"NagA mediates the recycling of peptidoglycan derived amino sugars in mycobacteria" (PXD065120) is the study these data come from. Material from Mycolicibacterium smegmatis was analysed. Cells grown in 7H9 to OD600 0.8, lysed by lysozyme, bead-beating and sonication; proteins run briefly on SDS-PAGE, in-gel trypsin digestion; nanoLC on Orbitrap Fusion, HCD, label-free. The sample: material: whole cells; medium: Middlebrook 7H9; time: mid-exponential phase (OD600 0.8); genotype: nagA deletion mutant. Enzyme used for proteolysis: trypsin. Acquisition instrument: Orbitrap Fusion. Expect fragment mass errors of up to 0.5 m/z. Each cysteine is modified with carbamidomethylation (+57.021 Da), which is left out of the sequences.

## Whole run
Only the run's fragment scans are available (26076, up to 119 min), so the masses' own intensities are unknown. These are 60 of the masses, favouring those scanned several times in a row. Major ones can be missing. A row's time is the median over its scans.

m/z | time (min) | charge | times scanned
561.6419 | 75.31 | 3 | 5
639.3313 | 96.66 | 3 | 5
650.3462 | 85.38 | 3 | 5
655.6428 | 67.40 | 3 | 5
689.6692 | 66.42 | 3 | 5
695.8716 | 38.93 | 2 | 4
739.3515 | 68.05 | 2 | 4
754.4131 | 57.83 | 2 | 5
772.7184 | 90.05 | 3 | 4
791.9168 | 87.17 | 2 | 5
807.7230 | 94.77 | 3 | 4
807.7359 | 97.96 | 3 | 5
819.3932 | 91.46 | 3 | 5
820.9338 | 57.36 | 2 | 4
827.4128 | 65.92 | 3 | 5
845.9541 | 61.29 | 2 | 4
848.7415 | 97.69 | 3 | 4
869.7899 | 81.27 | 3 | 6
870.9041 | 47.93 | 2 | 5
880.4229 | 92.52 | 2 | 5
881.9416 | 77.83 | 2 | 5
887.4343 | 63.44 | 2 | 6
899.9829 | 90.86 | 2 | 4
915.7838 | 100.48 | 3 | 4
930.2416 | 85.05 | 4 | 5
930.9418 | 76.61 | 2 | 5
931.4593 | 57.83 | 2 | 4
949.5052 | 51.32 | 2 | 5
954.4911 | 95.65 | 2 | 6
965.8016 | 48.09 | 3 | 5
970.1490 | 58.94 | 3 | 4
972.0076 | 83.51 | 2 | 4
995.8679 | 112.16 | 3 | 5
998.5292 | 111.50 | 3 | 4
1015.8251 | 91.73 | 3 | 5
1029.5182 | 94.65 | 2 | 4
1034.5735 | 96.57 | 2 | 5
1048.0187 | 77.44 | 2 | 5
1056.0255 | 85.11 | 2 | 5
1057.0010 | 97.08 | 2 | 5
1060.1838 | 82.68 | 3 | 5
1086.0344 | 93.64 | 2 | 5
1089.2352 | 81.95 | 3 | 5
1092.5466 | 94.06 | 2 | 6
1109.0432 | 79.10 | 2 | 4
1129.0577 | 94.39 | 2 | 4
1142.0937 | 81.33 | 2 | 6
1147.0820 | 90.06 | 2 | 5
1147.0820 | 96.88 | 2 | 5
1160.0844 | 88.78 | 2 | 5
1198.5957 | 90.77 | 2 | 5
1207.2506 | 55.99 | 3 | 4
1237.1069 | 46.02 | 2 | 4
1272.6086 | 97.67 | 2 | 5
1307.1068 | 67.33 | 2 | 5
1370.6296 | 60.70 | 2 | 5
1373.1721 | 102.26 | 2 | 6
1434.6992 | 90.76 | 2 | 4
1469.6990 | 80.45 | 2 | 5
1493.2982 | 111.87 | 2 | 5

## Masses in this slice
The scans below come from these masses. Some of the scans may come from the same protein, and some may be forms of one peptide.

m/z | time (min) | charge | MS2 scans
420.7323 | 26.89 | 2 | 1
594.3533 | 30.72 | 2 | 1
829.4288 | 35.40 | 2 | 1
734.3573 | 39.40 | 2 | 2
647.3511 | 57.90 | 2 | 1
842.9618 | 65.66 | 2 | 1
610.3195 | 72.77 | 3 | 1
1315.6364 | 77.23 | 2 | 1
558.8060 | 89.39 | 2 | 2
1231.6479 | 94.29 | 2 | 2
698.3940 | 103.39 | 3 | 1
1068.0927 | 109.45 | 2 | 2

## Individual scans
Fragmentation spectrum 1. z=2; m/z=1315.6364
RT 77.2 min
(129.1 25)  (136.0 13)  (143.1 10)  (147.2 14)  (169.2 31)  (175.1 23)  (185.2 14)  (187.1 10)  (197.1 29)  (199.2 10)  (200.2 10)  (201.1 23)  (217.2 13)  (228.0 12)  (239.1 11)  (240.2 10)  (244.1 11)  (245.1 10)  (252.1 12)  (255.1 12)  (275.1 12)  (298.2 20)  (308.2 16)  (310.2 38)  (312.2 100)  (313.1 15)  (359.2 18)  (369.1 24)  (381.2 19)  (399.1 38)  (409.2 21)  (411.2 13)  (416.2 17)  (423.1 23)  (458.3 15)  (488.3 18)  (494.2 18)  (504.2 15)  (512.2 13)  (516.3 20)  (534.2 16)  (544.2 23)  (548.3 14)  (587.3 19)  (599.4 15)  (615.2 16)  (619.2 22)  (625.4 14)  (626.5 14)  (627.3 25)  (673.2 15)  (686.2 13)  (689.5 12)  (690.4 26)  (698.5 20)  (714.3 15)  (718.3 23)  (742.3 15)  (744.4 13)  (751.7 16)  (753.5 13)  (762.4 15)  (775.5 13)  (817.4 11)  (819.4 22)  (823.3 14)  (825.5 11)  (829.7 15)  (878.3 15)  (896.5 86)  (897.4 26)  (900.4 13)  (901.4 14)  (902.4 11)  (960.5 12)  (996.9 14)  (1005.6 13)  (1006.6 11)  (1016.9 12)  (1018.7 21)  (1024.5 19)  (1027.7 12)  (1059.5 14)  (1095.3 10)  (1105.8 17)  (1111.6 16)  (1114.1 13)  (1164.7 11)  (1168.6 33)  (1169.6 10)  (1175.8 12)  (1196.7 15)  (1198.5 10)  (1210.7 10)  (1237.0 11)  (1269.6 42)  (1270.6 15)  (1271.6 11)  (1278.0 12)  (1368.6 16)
Matched peaks: 147.2 -> y1 +K | 310.2 -> y2 +Y | 409.2 -> y3 +V | 627.3 -> y5 +SM | 896.5 -> y8 +PTA | 1024.5 -> y10 +GA | 1111.6 -> y11 +S | 1168.6 -> y12 +G | 1269.6 -> y13 +T | 1368.6 -> y14 +V | 201.1 -> b2 +AE | 298.2 -> b3 +P | 512.2 -> b5 +VD | 599.4 -> b6 +S | 762.4 -> b7 +Y | 819.4 -> b8 +G | 129.1 -> y1-H2O | 494.2 -> b5-H2O | 744.4 -> b7-H2O | 900.4 -> b9-H2O | 136.0 -> Imm-Y | 897.4 -> y8 M+1 | 1169.6 -> y12 M+1 | 1270.6 -> y13 M+1
Rank 1: AEPVDSYGVGTSVVTGSGAPTASMVYK, almost certain

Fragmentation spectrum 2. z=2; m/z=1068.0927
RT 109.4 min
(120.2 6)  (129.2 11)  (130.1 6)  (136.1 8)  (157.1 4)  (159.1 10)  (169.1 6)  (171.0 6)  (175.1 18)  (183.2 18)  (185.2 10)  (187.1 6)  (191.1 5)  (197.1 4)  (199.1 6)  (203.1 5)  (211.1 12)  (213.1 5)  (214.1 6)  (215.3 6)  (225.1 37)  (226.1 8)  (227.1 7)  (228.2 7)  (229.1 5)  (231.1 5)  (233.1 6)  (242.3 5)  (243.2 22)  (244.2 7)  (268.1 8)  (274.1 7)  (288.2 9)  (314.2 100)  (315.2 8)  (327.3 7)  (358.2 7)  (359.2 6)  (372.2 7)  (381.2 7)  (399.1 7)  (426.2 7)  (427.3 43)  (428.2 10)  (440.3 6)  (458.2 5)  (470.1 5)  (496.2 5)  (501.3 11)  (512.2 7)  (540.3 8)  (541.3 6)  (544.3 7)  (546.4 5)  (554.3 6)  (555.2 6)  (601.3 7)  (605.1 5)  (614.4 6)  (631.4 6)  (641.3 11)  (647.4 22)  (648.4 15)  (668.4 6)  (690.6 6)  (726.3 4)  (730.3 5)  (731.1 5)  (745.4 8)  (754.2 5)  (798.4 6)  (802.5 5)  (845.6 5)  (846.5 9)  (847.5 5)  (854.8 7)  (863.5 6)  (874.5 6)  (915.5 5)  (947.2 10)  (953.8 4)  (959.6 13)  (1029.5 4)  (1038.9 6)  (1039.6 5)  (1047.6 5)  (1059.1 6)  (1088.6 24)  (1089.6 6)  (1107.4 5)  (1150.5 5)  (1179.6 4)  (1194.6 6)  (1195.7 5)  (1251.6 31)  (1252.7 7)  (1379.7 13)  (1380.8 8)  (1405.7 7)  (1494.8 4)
Matched peaks: 175.1 -> y1 +R | 288.2 -> y2 +L | 359.2 -> y3 +A | 501.3 -> y5 +AA | 614.4 -> y6 +L | 745.4 -> y7 +M | 846.5 -> y8 +T | 959.6 -> y9 +L | 1088.6 -> y10 +E | 1251.6 -> y11 +Y | 1379.7 -> y12 +K | 1494.8 -> y13 +D | 798.4 -> y14(2+) +T | 947.2 -> y17(2+) +ALL | 243.2 -> b2 +(+42.01)-TV | 314.2 -> b3 +A | 427.3 -> b4 +L | 540.3 -> b5 +L | 641.3 -> b6 +T | 1047.6 -> b9 +DKY | 157.1 -> y1-H2O | 225.1 -> b2-H2O | 1029.5 -> b9-H2O | 136.1 -> Imm-Y | 428.2 -> b4 M+1 | 847.5 -> y8 M+1 | 1089.6 -> y10 M+1 | 1252.7 -> y11 M+1 | 1380.8 -> y12 M+1
Rank 1: (+42.01)-TVALLTDKYELTMLAAALR, almost certain

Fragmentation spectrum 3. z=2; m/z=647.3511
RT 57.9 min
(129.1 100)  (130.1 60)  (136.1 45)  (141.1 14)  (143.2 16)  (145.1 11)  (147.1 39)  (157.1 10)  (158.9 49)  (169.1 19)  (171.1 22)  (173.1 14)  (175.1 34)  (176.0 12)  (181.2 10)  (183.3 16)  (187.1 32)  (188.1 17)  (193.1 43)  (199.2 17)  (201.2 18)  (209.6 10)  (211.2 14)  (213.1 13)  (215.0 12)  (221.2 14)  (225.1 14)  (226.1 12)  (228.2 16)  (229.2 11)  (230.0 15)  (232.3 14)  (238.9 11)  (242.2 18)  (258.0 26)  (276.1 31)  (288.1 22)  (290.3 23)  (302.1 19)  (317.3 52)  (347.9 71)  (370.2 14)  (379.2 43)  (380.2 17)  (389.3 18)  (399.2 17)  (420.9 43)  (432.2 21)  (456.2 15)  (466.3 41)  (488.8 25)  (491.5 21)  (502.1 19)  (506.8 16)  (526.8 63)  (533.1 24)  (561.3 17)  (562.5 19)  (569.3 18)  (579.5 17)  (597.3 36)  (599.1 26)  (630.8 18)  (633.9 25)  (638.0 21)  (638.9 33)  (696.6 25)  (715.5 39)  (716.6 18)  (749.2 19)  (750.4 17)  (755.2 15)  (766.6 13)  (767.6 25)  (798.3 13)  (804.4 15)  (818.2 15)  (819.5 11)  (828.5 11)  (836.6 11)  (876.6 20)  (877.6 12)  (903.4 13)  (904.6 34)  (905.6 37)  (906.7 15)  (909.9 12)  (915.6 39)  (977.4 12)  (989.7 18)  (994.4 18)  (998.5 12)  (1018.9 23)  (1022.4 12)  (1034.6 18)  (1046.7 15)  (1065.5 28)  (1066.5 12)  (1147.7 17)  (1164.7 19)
Matched peaks: 147.1 -> y1 +K | 317.3 -> y3 +GL | 715.5 -> y6 +PWD | 828.5 -> y7 +L | 915.6 -> y8 +S | 526.8 -> y9(2+) +H | 129.1 -> b2 +AG | 379.2 -> b4 +LH | 466.3 -> b5 +S | 1034.6 -> b10 | 242.2 -> b3 or y2-H2O | 1147.7 -> b11 or y10-H2O | 158.9 -> Imm-W | 716.6 -> y6 M+1
Rank 1: AGLHSLPWDGLK, almost certain

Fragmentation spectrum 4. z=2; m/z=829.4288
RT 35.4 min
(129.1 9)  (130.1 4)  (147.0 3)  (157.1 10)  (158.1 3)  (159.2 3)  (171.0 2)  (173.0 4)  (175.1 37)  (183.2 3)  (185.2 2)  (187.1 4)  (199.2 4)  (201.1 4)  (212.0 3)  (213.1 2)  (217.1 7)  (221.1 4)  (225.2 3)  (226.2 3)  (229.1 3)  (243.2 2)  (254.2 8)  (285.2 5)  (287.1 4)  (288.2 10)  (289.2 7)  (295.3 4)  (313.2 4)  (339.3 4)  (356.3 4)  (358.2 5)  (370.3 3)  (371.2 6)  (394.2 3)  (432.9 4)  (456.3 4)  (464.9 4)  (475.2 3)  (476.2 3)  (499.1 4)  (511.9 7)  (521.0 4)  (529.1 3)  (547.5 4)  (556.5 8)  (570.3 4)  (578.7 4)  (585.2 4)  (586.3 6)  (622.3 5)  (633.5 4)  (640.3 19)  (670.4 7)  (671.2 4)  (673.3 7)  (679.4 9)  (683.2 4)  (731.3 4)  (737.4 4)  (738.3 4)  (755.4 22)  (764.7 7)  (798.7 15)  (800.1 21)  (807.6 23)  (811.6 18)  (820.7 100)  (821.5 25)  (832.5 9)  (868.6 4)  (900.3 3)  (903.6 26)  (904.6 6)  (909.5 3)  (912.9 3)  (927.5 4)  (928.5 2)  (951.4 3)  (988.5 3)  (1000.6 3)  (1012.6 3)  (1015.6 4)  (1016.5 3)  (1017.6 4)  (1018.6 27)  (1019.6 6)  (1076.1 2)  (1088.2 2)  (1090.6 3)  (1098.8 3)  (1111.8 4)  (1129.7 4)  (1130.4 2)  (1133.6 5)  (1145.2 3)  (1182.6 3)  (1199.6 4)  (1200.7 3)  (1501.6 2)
Matched peaks: 175.1 -> y1 +R | 832.5 -> y8 | 903.6 -> y9 +A | 1018.6 -> y10 +D | 1133.6 -> y11 +D | 254.2 -> b2 +RP | 640.3 -> b6 | 755.4 -> b7 +D | 927.5 -> b9 +AT | 1182.6 -> b12 +LAA | 157.1 -> y1-H2O | 287.1 -> y2-NH3 | 358.2 -> y3-NH3 | 1000.6 -> y10-H2O | 622.3 -> b6-H2O | 737.4 -> b7-H2O | 909.5 -> b9-H2O | 129.1 -> a1 | 1012.6 -> a10 | 820.7 -> p-H2O(2+) | 904.6 -> y9 M+1 | 928.5 -> b9 M+1 | 1019.6 -> y10 M+1
Rank 1: RPTAVDDATLAATAER, almost certain

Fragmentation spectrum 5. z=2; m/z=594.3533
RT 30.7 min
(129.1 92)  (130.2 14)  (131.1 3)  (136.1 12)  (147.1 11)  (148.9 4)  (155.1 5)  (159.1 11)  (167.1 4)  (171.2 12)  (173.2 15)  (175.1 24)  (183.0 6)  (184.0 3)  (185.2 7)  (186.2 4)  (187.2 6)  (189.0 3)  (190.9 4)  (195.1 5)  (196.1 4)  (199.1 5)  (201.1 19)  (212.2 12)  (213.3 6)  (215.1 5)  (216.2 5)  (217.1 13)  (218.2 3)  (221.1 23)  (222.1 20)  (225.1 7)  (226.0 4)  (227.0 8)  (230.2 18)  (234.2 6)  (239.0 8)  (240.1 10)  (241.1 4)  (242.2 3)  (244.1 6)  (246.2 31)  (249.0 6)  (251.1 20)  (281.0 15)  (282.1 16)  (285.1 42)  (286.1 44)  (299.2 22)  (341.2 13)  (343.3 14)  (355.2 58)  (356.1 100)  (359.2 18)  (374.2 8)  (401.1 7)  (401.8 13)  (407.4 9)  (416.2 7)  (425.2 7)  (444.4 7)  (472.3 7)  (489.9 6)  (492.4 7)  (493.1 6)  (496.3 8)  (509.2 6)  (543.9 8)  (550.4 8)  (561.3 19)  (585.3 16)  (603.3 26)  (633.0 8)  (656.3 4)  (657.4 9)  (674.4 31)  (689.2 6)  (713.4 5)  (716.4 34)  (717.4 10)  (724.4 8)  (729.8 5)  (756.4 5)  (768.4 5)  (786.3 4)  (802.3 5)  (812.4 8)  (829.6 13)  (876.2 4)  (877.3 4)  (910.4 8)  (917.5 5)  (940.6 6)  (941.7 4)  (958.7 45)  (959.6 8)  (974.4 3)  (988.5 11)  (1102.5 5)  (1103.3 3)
Matched peaks: 147.1 -> y1 +K | 246.2 -> y2 +V | 374.2 -> y4 +AG | 603.3 -> y7 +SAA | 716.4 -> y8 +L | 829.6 -> y9 +L | 958.7 -> y10 +E | 543.9 -> y11(2+) +K | 230.2 -> b2 +TK | 359.2 -> b3 +E | 472.3 -> b4 +L | 129.1 -> y1-H2O | 356.1 -> y4-H2O | 812.4 -> y9-NH3 | 212.2 -> b2-H2O | 341.2 -> b3-H2O | 717.4 -> y8 M+1 | 959.6 -> y10 M+1
Rank 1: TKELLSAAAGVK, almost certain

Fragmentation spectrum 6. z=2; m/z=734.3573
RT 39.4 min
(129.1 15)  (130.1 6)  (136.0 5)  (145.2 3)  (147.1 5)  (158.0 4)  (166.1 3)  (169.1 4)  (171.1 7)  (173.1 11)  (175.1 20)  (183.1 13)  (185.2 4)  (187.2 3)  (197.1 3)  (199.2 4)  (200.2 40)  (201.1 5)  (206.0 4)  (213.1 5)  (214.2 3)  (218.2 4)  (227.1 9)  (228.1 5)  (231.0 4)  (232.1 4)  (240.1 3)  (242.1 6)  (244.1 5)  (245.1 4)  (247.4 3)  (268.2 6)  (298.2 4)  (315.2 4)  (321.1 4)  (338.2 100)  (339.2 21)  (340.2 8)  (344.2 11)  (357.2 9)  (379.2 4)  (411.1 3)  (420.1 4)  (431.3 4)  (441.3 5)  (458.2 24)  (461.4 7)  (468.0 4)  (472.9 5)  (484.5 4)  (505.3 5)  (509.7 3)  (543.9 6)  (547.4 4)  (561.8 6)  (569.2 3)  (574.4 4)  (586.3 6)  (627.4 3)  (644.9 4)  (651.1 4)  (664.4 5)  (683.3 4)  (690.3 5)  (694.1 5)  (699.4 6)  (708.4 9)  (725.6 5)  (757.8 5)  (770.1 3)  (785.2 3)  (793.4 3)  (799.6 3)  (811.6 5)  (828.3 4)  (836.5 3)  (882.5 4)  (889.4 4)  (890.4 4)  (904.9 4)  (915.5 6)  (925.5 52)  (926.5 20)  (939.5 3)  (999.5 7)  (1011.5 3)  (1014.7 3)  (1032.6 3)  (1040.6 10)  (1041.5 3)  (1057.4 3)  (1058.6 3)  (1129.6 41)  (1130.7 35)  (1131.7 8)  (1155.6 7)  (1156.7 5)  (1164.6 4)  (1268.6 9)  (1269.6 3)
Matched peaks: 175.1 -> y1 +R | 458.2 -> y4 +PGE | 586.3 -> y5 +Q | 699.4 -> y6 +L | 925.5 -> y8 +PE | 1040.6 -> y9 +D | 1155.6 -> y10 +D | 1268.6 -> y11 +L | 200.2 -> b2 +AQ | 882.5 -> b8 | 1164.6 -> b11 +QPG | 344.2 -> y3-NH3 | 183.1 -> b2-NH3 | 926.5 -> y8 M+1 | 1041.5 -> y9 M+1 | 1156.7 -> y10 M+1 | 1269.6 -> y11 M+1
Rank 1: AQLDDPELQPGER, almost certain

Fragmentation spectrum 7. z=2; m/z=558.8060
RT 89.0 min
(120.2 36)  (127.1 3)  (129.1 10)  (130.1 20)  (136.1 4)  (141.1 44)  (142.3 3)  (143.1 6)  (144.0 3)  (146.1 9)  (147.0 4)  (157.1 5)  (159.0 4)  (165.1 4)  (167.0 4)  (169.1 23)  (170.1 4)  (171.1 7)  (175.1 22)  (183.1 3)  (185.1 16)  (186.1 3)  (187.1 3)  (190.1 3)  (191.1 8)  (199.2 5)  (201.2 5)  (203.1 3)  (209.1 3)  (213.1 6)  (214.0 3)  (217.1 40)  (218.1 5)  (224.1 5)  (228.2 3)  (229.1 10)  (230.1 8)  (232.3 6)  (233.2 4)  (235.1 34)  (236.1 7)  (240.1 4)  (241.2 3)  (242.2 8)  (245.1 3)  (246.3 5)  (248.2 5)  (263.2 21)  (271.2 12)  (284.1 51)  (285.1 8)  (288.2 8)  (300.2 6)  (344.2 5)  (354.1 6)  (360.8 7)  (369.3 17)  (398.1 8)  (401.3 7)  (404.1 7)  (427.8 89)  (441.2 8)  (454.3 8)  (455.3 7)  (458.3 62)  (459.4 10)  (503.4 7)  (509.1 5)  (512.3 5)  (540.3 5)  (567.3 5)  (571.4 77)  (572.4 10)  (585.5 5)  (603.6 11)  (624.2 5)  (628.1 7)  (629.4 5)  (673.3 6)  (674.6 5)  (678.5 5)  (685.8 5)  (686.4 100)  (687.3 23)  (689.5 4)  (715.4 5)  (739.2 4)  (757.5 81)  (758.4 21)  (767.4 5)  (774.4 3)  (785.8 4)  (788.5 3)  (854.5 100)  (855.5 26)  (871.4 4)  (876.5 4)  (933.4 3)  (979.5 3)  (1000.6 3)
Matched peaks: 175.1 -> y1 +R | 288.2 -> y2 +L | 401.3 -> y3 +L | 458.3 -> y4 +G | 571.4 -> y5 +L | 686.4 -> y6 +D | 757.5 -> y7 +A | 854.5 -> y8 +P | 427.8 -> y8(2+) | 263.2 -> b2 +FD | 271.2 -> y2-NH3 | 245.1 -> b2-H2O | 235.1 -> a2 | 459.4 -> y4 M+1 | 572.4 -> y5 M+1 | 687.3 -> y6 M+1 | 758.4 -> y7 M+1 | 855.5 -> y8 M+1
Rank 1: FDPADLGLLR, almost certain

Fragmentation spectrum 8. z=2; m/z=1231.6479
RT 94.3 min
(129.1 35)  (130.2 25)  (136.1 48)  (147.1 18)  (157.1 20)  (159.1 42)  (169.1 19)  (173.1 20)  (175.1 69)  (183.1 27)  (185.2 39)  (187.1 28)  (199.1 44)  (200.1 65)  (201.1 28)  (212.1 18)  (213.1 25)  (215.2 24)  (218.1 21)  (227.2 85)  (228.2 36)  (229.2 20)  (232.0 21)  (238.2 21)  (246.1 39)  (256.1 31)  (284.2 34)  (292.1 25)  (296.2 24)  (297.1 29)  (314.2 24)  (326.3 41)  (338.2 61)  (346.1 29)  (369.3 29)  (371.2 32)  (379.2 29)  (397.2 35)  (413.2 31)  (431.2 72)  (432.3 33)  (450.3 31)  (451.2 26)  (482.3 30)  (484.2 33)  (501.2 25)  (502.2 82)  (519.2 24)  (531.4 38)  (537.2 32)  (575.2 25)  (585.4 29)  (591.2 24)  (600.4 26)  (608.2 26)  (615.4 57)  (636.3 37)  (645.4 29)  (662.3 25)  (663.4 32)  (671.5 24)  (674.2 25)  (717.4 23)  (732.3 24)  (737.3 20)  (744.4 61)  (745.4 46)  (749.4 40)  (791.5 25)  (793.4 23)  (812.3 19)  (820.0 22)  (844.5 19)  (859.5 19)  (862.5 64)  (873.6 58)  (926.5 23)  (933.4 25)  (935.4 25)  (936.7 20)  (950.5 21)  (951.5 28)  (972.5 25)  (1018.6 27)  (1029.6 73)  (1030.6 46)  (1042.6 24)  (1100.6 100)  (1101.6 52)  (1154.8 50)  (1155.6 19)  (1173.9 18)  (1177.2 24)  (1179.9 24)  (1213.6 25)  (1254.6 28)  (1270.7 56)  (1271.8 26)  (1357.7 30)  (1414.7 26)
Matched peaks: 175.1 -> y1 +R | 246.1 -> y2 +A | 431.2 -> y4 +GQ | 502.2 -> y5 +A | 615.4 -> y6 +L | 744.4 -> y7 +E | 873.6 -> y8 +E | 972.5 -> y9 +V | 1029.6 -> y10 +G | 1100.6 -> y11 +A | 1213.6 -> y12 +I | 1270.7 -> y13 +G | 636.3 -> y13(2+) | 1357.7 -> y14 +S | 1414.7 -> y15 +G | 227.2 -> b2 +LI | 326.3 -> b3 +V | 413.2 -> b4 +S | 663.4 -> b6 +SY | 791.5 -> b7 +Q | 862.5 -> b8 +A | 157.1 -> y1-H2O | 482.3 -> b5-H2O | 645.4 -> b6-H2O | 844.5 -> b8-H2O | 199.1 -> a2 | 136.1 -> Imm-Y | 1030.6 -> y10 M+1 | 1101.6 -> y11 M+1 | 1271.8 -> y13 M+1
Rank 1: LIVSSYQAVSGSGIAGVEELAGQAR, almost certain

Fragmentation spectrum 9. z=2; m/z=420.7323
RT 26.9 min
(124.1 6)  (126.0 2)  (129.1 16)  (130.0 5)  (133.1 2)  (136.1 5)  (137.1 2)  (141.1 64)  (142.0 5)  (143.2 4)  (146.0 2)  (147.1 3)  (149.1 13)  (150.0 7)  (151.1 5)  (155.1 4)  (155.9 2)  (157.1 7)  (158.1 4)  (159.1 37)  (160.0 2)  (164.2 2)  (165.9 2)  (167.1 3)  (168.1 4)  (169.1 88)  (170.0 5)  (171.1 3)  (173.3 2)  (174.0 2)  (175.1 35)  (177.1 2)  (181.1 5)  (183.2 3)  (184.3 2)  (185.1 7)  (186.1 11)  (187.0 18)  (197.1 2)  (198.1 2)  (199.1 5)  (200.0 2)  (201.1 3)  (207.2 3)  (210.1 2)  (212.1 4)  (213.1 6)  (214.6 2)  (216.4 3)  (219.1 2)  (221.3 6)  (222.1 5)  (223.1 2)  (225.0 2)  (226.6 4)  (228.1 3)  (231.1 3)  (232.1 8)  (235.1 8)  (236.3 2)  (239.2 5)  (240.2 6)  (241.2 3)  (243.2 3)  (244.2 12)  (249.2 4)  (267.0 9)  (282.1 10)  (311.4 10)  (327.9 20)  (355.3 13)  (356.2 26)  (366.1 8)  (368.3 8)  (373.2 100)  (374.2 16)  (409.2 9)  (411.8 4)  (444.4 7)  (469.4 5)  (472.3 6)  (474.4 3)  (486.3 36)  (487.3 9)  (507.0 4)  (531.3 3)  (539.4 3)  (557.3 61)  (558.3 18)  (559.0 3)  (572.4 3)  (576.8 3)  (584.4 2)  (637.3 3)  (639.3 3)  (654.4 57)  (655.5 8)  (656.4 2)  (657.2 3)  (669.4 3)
Matched peaks: 175.1 -> y1 +R | 373.2 -> y3 +PT | 486.3 -> y4 +I | 557.3 -> y5 +A | 654.4 -> y6 +P | 327.9 -> y6(2+) | 187.0 -> b2 +GE | 157.1 -> y1-H2O | 356.2 -> y3-NH3 | 169.1 -> b2-H2O | 159.1 -> a2 | 355.3 -> b4 or y3-H2O | 374.2 -> y3 M+1 | 487.3 -> y4 M+1 | 558.3 -> y5 M+1 | 655.5 -> y6 M+1
Rank 1: GEPAIPTR, almost certain

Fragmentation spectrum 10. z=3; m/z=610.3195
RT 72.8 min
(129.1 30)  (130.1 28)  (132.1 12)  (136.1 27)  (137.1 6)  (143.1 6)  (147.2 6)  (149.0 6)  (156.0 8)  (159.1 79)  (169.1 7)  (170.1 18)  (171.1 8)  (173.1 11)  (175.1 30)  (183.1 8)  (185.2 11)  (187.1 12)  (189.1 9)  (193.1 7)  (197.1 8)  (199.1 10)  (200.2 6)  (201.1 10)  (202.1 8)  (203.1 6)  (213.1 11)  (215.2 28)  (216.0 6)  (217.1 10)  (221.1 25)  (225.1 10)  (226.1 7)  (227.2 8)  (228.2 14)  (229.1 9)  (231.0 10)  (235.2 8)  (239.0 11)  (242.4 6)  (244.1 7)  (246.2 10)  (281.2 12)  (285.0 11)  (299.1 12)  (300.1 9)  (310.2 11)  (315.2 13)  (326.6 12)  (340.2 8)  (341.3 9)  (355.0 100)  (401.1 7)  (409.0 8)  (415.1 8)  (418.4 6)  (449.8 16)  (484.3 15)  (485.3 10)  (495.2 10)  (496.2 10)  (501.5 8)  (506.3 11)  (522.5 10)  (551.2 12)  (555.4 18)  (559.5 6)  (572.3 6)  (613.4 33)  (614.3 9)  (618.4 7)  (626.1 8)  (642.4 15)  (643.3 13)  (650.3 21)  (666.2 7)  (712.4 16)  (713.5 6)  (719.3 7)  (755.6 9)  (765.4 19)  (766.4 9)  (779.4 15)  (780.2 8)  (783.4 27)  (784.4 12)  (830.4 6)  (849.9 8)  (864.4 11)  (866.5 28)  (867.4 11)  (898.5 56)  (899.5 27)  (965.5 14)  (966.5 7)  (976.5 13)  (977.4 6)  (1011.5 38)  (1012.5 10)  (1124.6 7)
Matched peaks: 175.1 -> y1 +R | 551.2 -> y4 +NFD | 650.3 -> y5 +V | 779.4 -> y6 +E | 866.5 -> y7 +S | 965.5 -> y8 +V | 244.1 -> b2 +KD | 341.3 -> b3 +P | 555.4 -> b5 +DV | 765.4 -> b7 +PL | 864.4 -> b8 +V | 227.2 -> b2-NH3 | 766.4 -> b7 M+1 | 867.4 -> y7 M+1 | 966.5 -> y8 M+1
Rank 1: KDPDVPLVVSEVNFDR, highly likely

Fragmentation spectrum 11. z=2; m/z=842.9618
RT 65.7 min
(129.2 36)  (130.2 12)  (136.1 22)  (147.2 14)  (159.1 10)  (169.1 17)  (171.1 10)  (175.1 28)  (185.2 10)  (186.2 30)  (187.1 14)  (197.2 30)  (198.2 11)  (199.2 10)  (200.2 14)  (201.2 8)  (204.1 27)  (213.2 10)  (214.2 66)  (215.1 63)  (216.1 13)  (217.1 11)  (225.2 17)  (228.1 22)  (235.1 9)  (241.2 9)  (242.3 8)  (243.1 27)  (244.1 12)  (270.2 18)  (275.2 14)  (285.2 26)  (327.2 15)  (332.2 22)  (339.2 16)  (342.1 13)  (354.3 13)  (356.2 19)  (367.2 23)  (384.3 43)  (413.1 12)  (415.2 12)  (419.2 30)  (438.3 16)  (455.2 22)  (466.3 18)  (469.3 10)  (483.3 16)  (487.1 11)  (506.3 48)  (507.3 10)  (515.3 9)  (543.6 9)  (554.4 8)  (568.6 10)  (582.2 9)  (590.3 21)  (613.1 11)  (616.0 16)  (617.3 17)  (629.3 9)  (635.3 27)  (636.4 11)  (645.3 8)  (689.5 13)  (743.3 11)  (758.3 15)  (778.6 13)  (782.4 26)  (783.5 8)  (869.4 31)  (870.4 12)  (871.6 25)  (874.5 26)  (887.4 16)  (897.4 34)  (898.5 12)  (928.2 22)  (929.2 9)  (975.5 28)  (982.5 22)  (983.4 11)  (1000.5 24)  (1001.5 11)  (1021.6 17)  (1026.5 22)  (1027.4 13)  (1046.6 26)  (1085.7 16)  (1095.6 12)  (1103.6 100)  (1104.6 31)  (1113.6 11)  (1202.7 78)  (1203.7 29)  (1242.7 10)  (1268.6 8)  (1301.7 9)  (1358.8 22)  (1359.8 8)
Matched peaks: 175.1 -> y1 +R | 590.3 -> y5 | 689.5 -> y6 +V | 874.5 -> y8 +GQ | 975.5 -> y9 +T | 1046.6 -> y10 +A | 1103.6 -> y11 +G | 1202.7 -> y12 +V | 1301.7 -> y13 +V | 1358.8 -> y14 +G | 214.2 -> b2 +VN | 327.2 -> b3 +I | 384.3 -> b4 +G | 483.3 -> b5 +V | 1095.6 -> b12 | 515.3 -> y4-H2O | 197.2 -> b2-NH3 | 367.2 -> b4-NH3 | 466.3 -> b5-NH3 | 186.2 -> a2 | 356.2 -> a4 | 455.2 -> a5 | 554.4 -> a6 | 1104.6 -> y11 M+1 | 1203.7 -> y12 M+1 | 1359.8 -> y14 M+1
Rank 1: VNIGVVGATGQVGQVMR, almost certain

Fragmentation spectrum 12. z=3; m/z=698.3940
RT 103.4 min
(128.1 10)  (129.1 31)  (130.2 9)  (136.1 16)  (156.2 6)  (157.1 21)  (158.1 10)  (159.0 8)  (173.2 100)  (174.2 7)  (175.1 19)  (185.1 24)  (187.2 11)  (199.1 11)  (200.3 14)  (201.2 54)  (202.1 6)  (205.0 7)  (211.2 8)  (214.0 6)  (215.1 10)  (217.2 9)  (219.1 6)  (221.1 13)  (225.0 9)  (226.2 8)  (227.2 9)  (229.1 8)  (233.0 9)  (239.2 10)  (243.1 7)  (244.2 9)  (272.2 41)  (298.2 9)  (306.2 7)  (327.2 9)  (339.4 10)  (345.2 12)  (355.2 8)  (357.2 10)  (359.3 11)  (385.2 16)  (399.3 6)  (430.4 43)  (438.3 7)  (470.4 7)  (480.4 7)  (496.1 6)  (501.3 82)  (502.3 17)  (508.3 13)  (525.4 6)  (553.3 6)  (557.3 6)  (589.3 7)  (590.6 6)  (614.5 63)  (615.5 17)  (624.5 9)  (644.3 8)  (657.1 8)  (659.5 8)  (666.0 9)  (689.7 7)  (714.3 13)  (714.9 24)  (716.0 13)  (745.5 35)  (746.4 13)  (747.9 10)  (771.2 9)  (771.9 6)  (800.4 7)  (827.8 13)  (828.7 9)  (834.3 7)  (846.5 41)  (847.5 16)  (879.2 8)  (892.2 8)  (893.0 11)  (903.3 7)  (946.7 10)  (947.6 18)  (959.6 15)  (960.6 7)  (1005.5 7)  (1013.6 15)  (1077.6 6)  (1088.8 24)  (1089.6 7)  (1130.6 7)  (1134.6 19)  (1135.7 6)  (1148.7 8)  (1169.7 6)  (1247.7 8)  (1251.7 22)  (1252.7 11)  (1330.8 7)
Relative to scan 2, the neutral mass is about 42.01 Da lighter. Shared peaks include that scan's y3, y5, y6, y7, y8, y9, y10 and y11. Moved by the same mass: that scan's b2 to 201.2, b3 to 272.2, b4 to 385.2, b9 to 1005.5.
Matched peaks: 175.1 -> y1 +R | 359.3 -> y3 +AL | 430.4 -> y4 +A | 501.3 -> y5 +A | 614.5 -> y6 +L | 745.5 -> y7 +M | 846.5 -> y8 +T | 959.6 -> y9 +L | 1088.8 -> y10 +E | 1251.7 -> y11 +Y | 747.9 -> y13(2+) +DK | 201.2 -> b2 +TV | 272.2 -> b3 +A | 385.2 -> b4 +L | 1005.5 -> b9 | 1134.6 -> b10 +E | 1247.7 -> b11 +L | 624.5 -> b11(2+) | 157.1 -> y1-H2O | 1330.8 -> b12-H2O | 666.0 -> b12-H2O(2+) | 173.2 -> a2 | 244.2 -> a3 | 357.2 -> a4 | 470.4 -> a5 | 136.1 -> Imm-Y | 502.3 -> y5 M+1 | 615.5 -> y6 M+1 | 746.4 -> y7 M+1 | 847.5 -> y8 M+1 | 960.6 -> y9 M+1 | 1089.6 -> y10 M+1 | 1135.7 -> b10 M+1 | 1252.7 -> y11 M+1
Rank 1: TVALLTDKYELTMLAAALR, almost certain

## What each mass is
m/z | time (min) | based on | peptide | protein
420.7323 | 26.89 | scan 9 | GEPAIPTR | Nicotinate phosphoribosyltransferase (I7G6B0)
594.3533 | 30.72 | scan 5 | TKELLSAAAGVK | asd
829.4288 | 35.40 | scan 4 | RPTAVDDATLAATAER | DNA 3'-5' helicase (I7GFW3)
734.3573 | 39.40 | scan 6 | AQLDDPELQPGER | DNA 3'-5' helicase (I7GFW3)
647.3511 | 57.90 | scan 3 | AGLHSLPWDGLK | Nicotinate phosphoribosyltransferase (I7G6B0)
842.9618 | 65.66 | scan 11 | VNIGVVGATGQVGQVMR | asd
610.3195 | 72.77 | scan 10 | KDPDVPLVVSEVNFDR | asd
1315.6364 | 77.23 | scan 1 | AEPVDSYGVGTSVVTGSGAPTASMVYK | Nicotinate phosphoribosyltransferase (I7G6B0)
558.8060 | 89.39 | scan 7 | FDPADLGLLR | Nicotinate phosphoribosyltransferase (I7G6B0)
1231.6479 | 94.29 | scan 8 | LIVSSYQAVSGSGIAGVEELAGQAR | asd
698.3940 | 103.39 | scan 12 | TVALLTDKYELTMLAAALR | Nicotinate phosphoribosyltransferase (I7G6B0)
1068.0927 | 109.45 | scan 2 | (+42.01)-TVALLTDKYELTMLAAALR | Nicotinate phosphoribosyltransferase (I7G6B0)

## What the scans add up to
- Scans 1, 2, 3, 7, 9 and 12: 5 peptides of Nicotinate phosphoribosyltransferase (MSMEI_4784, I7G6B0). These scans cover residues 2-20, 61-70, 295-321, 406-417 and 421-428 of its 434 residues.
- Scans 4 and 6: 2 peptides of DNA 3'-5' helicase (MSMEI_5776, I7GFW3). These scans cover residues 462-474 and 486-501 of its 691 residues.
- Scans 5, 8, 10 and 11: 4 peptides of Aspartate-semialdehyde dehydrogenase (asd, A0R5N7). These scans cover residues 2-18, 99-114, 152-176 and 274-285 of its 346 residues.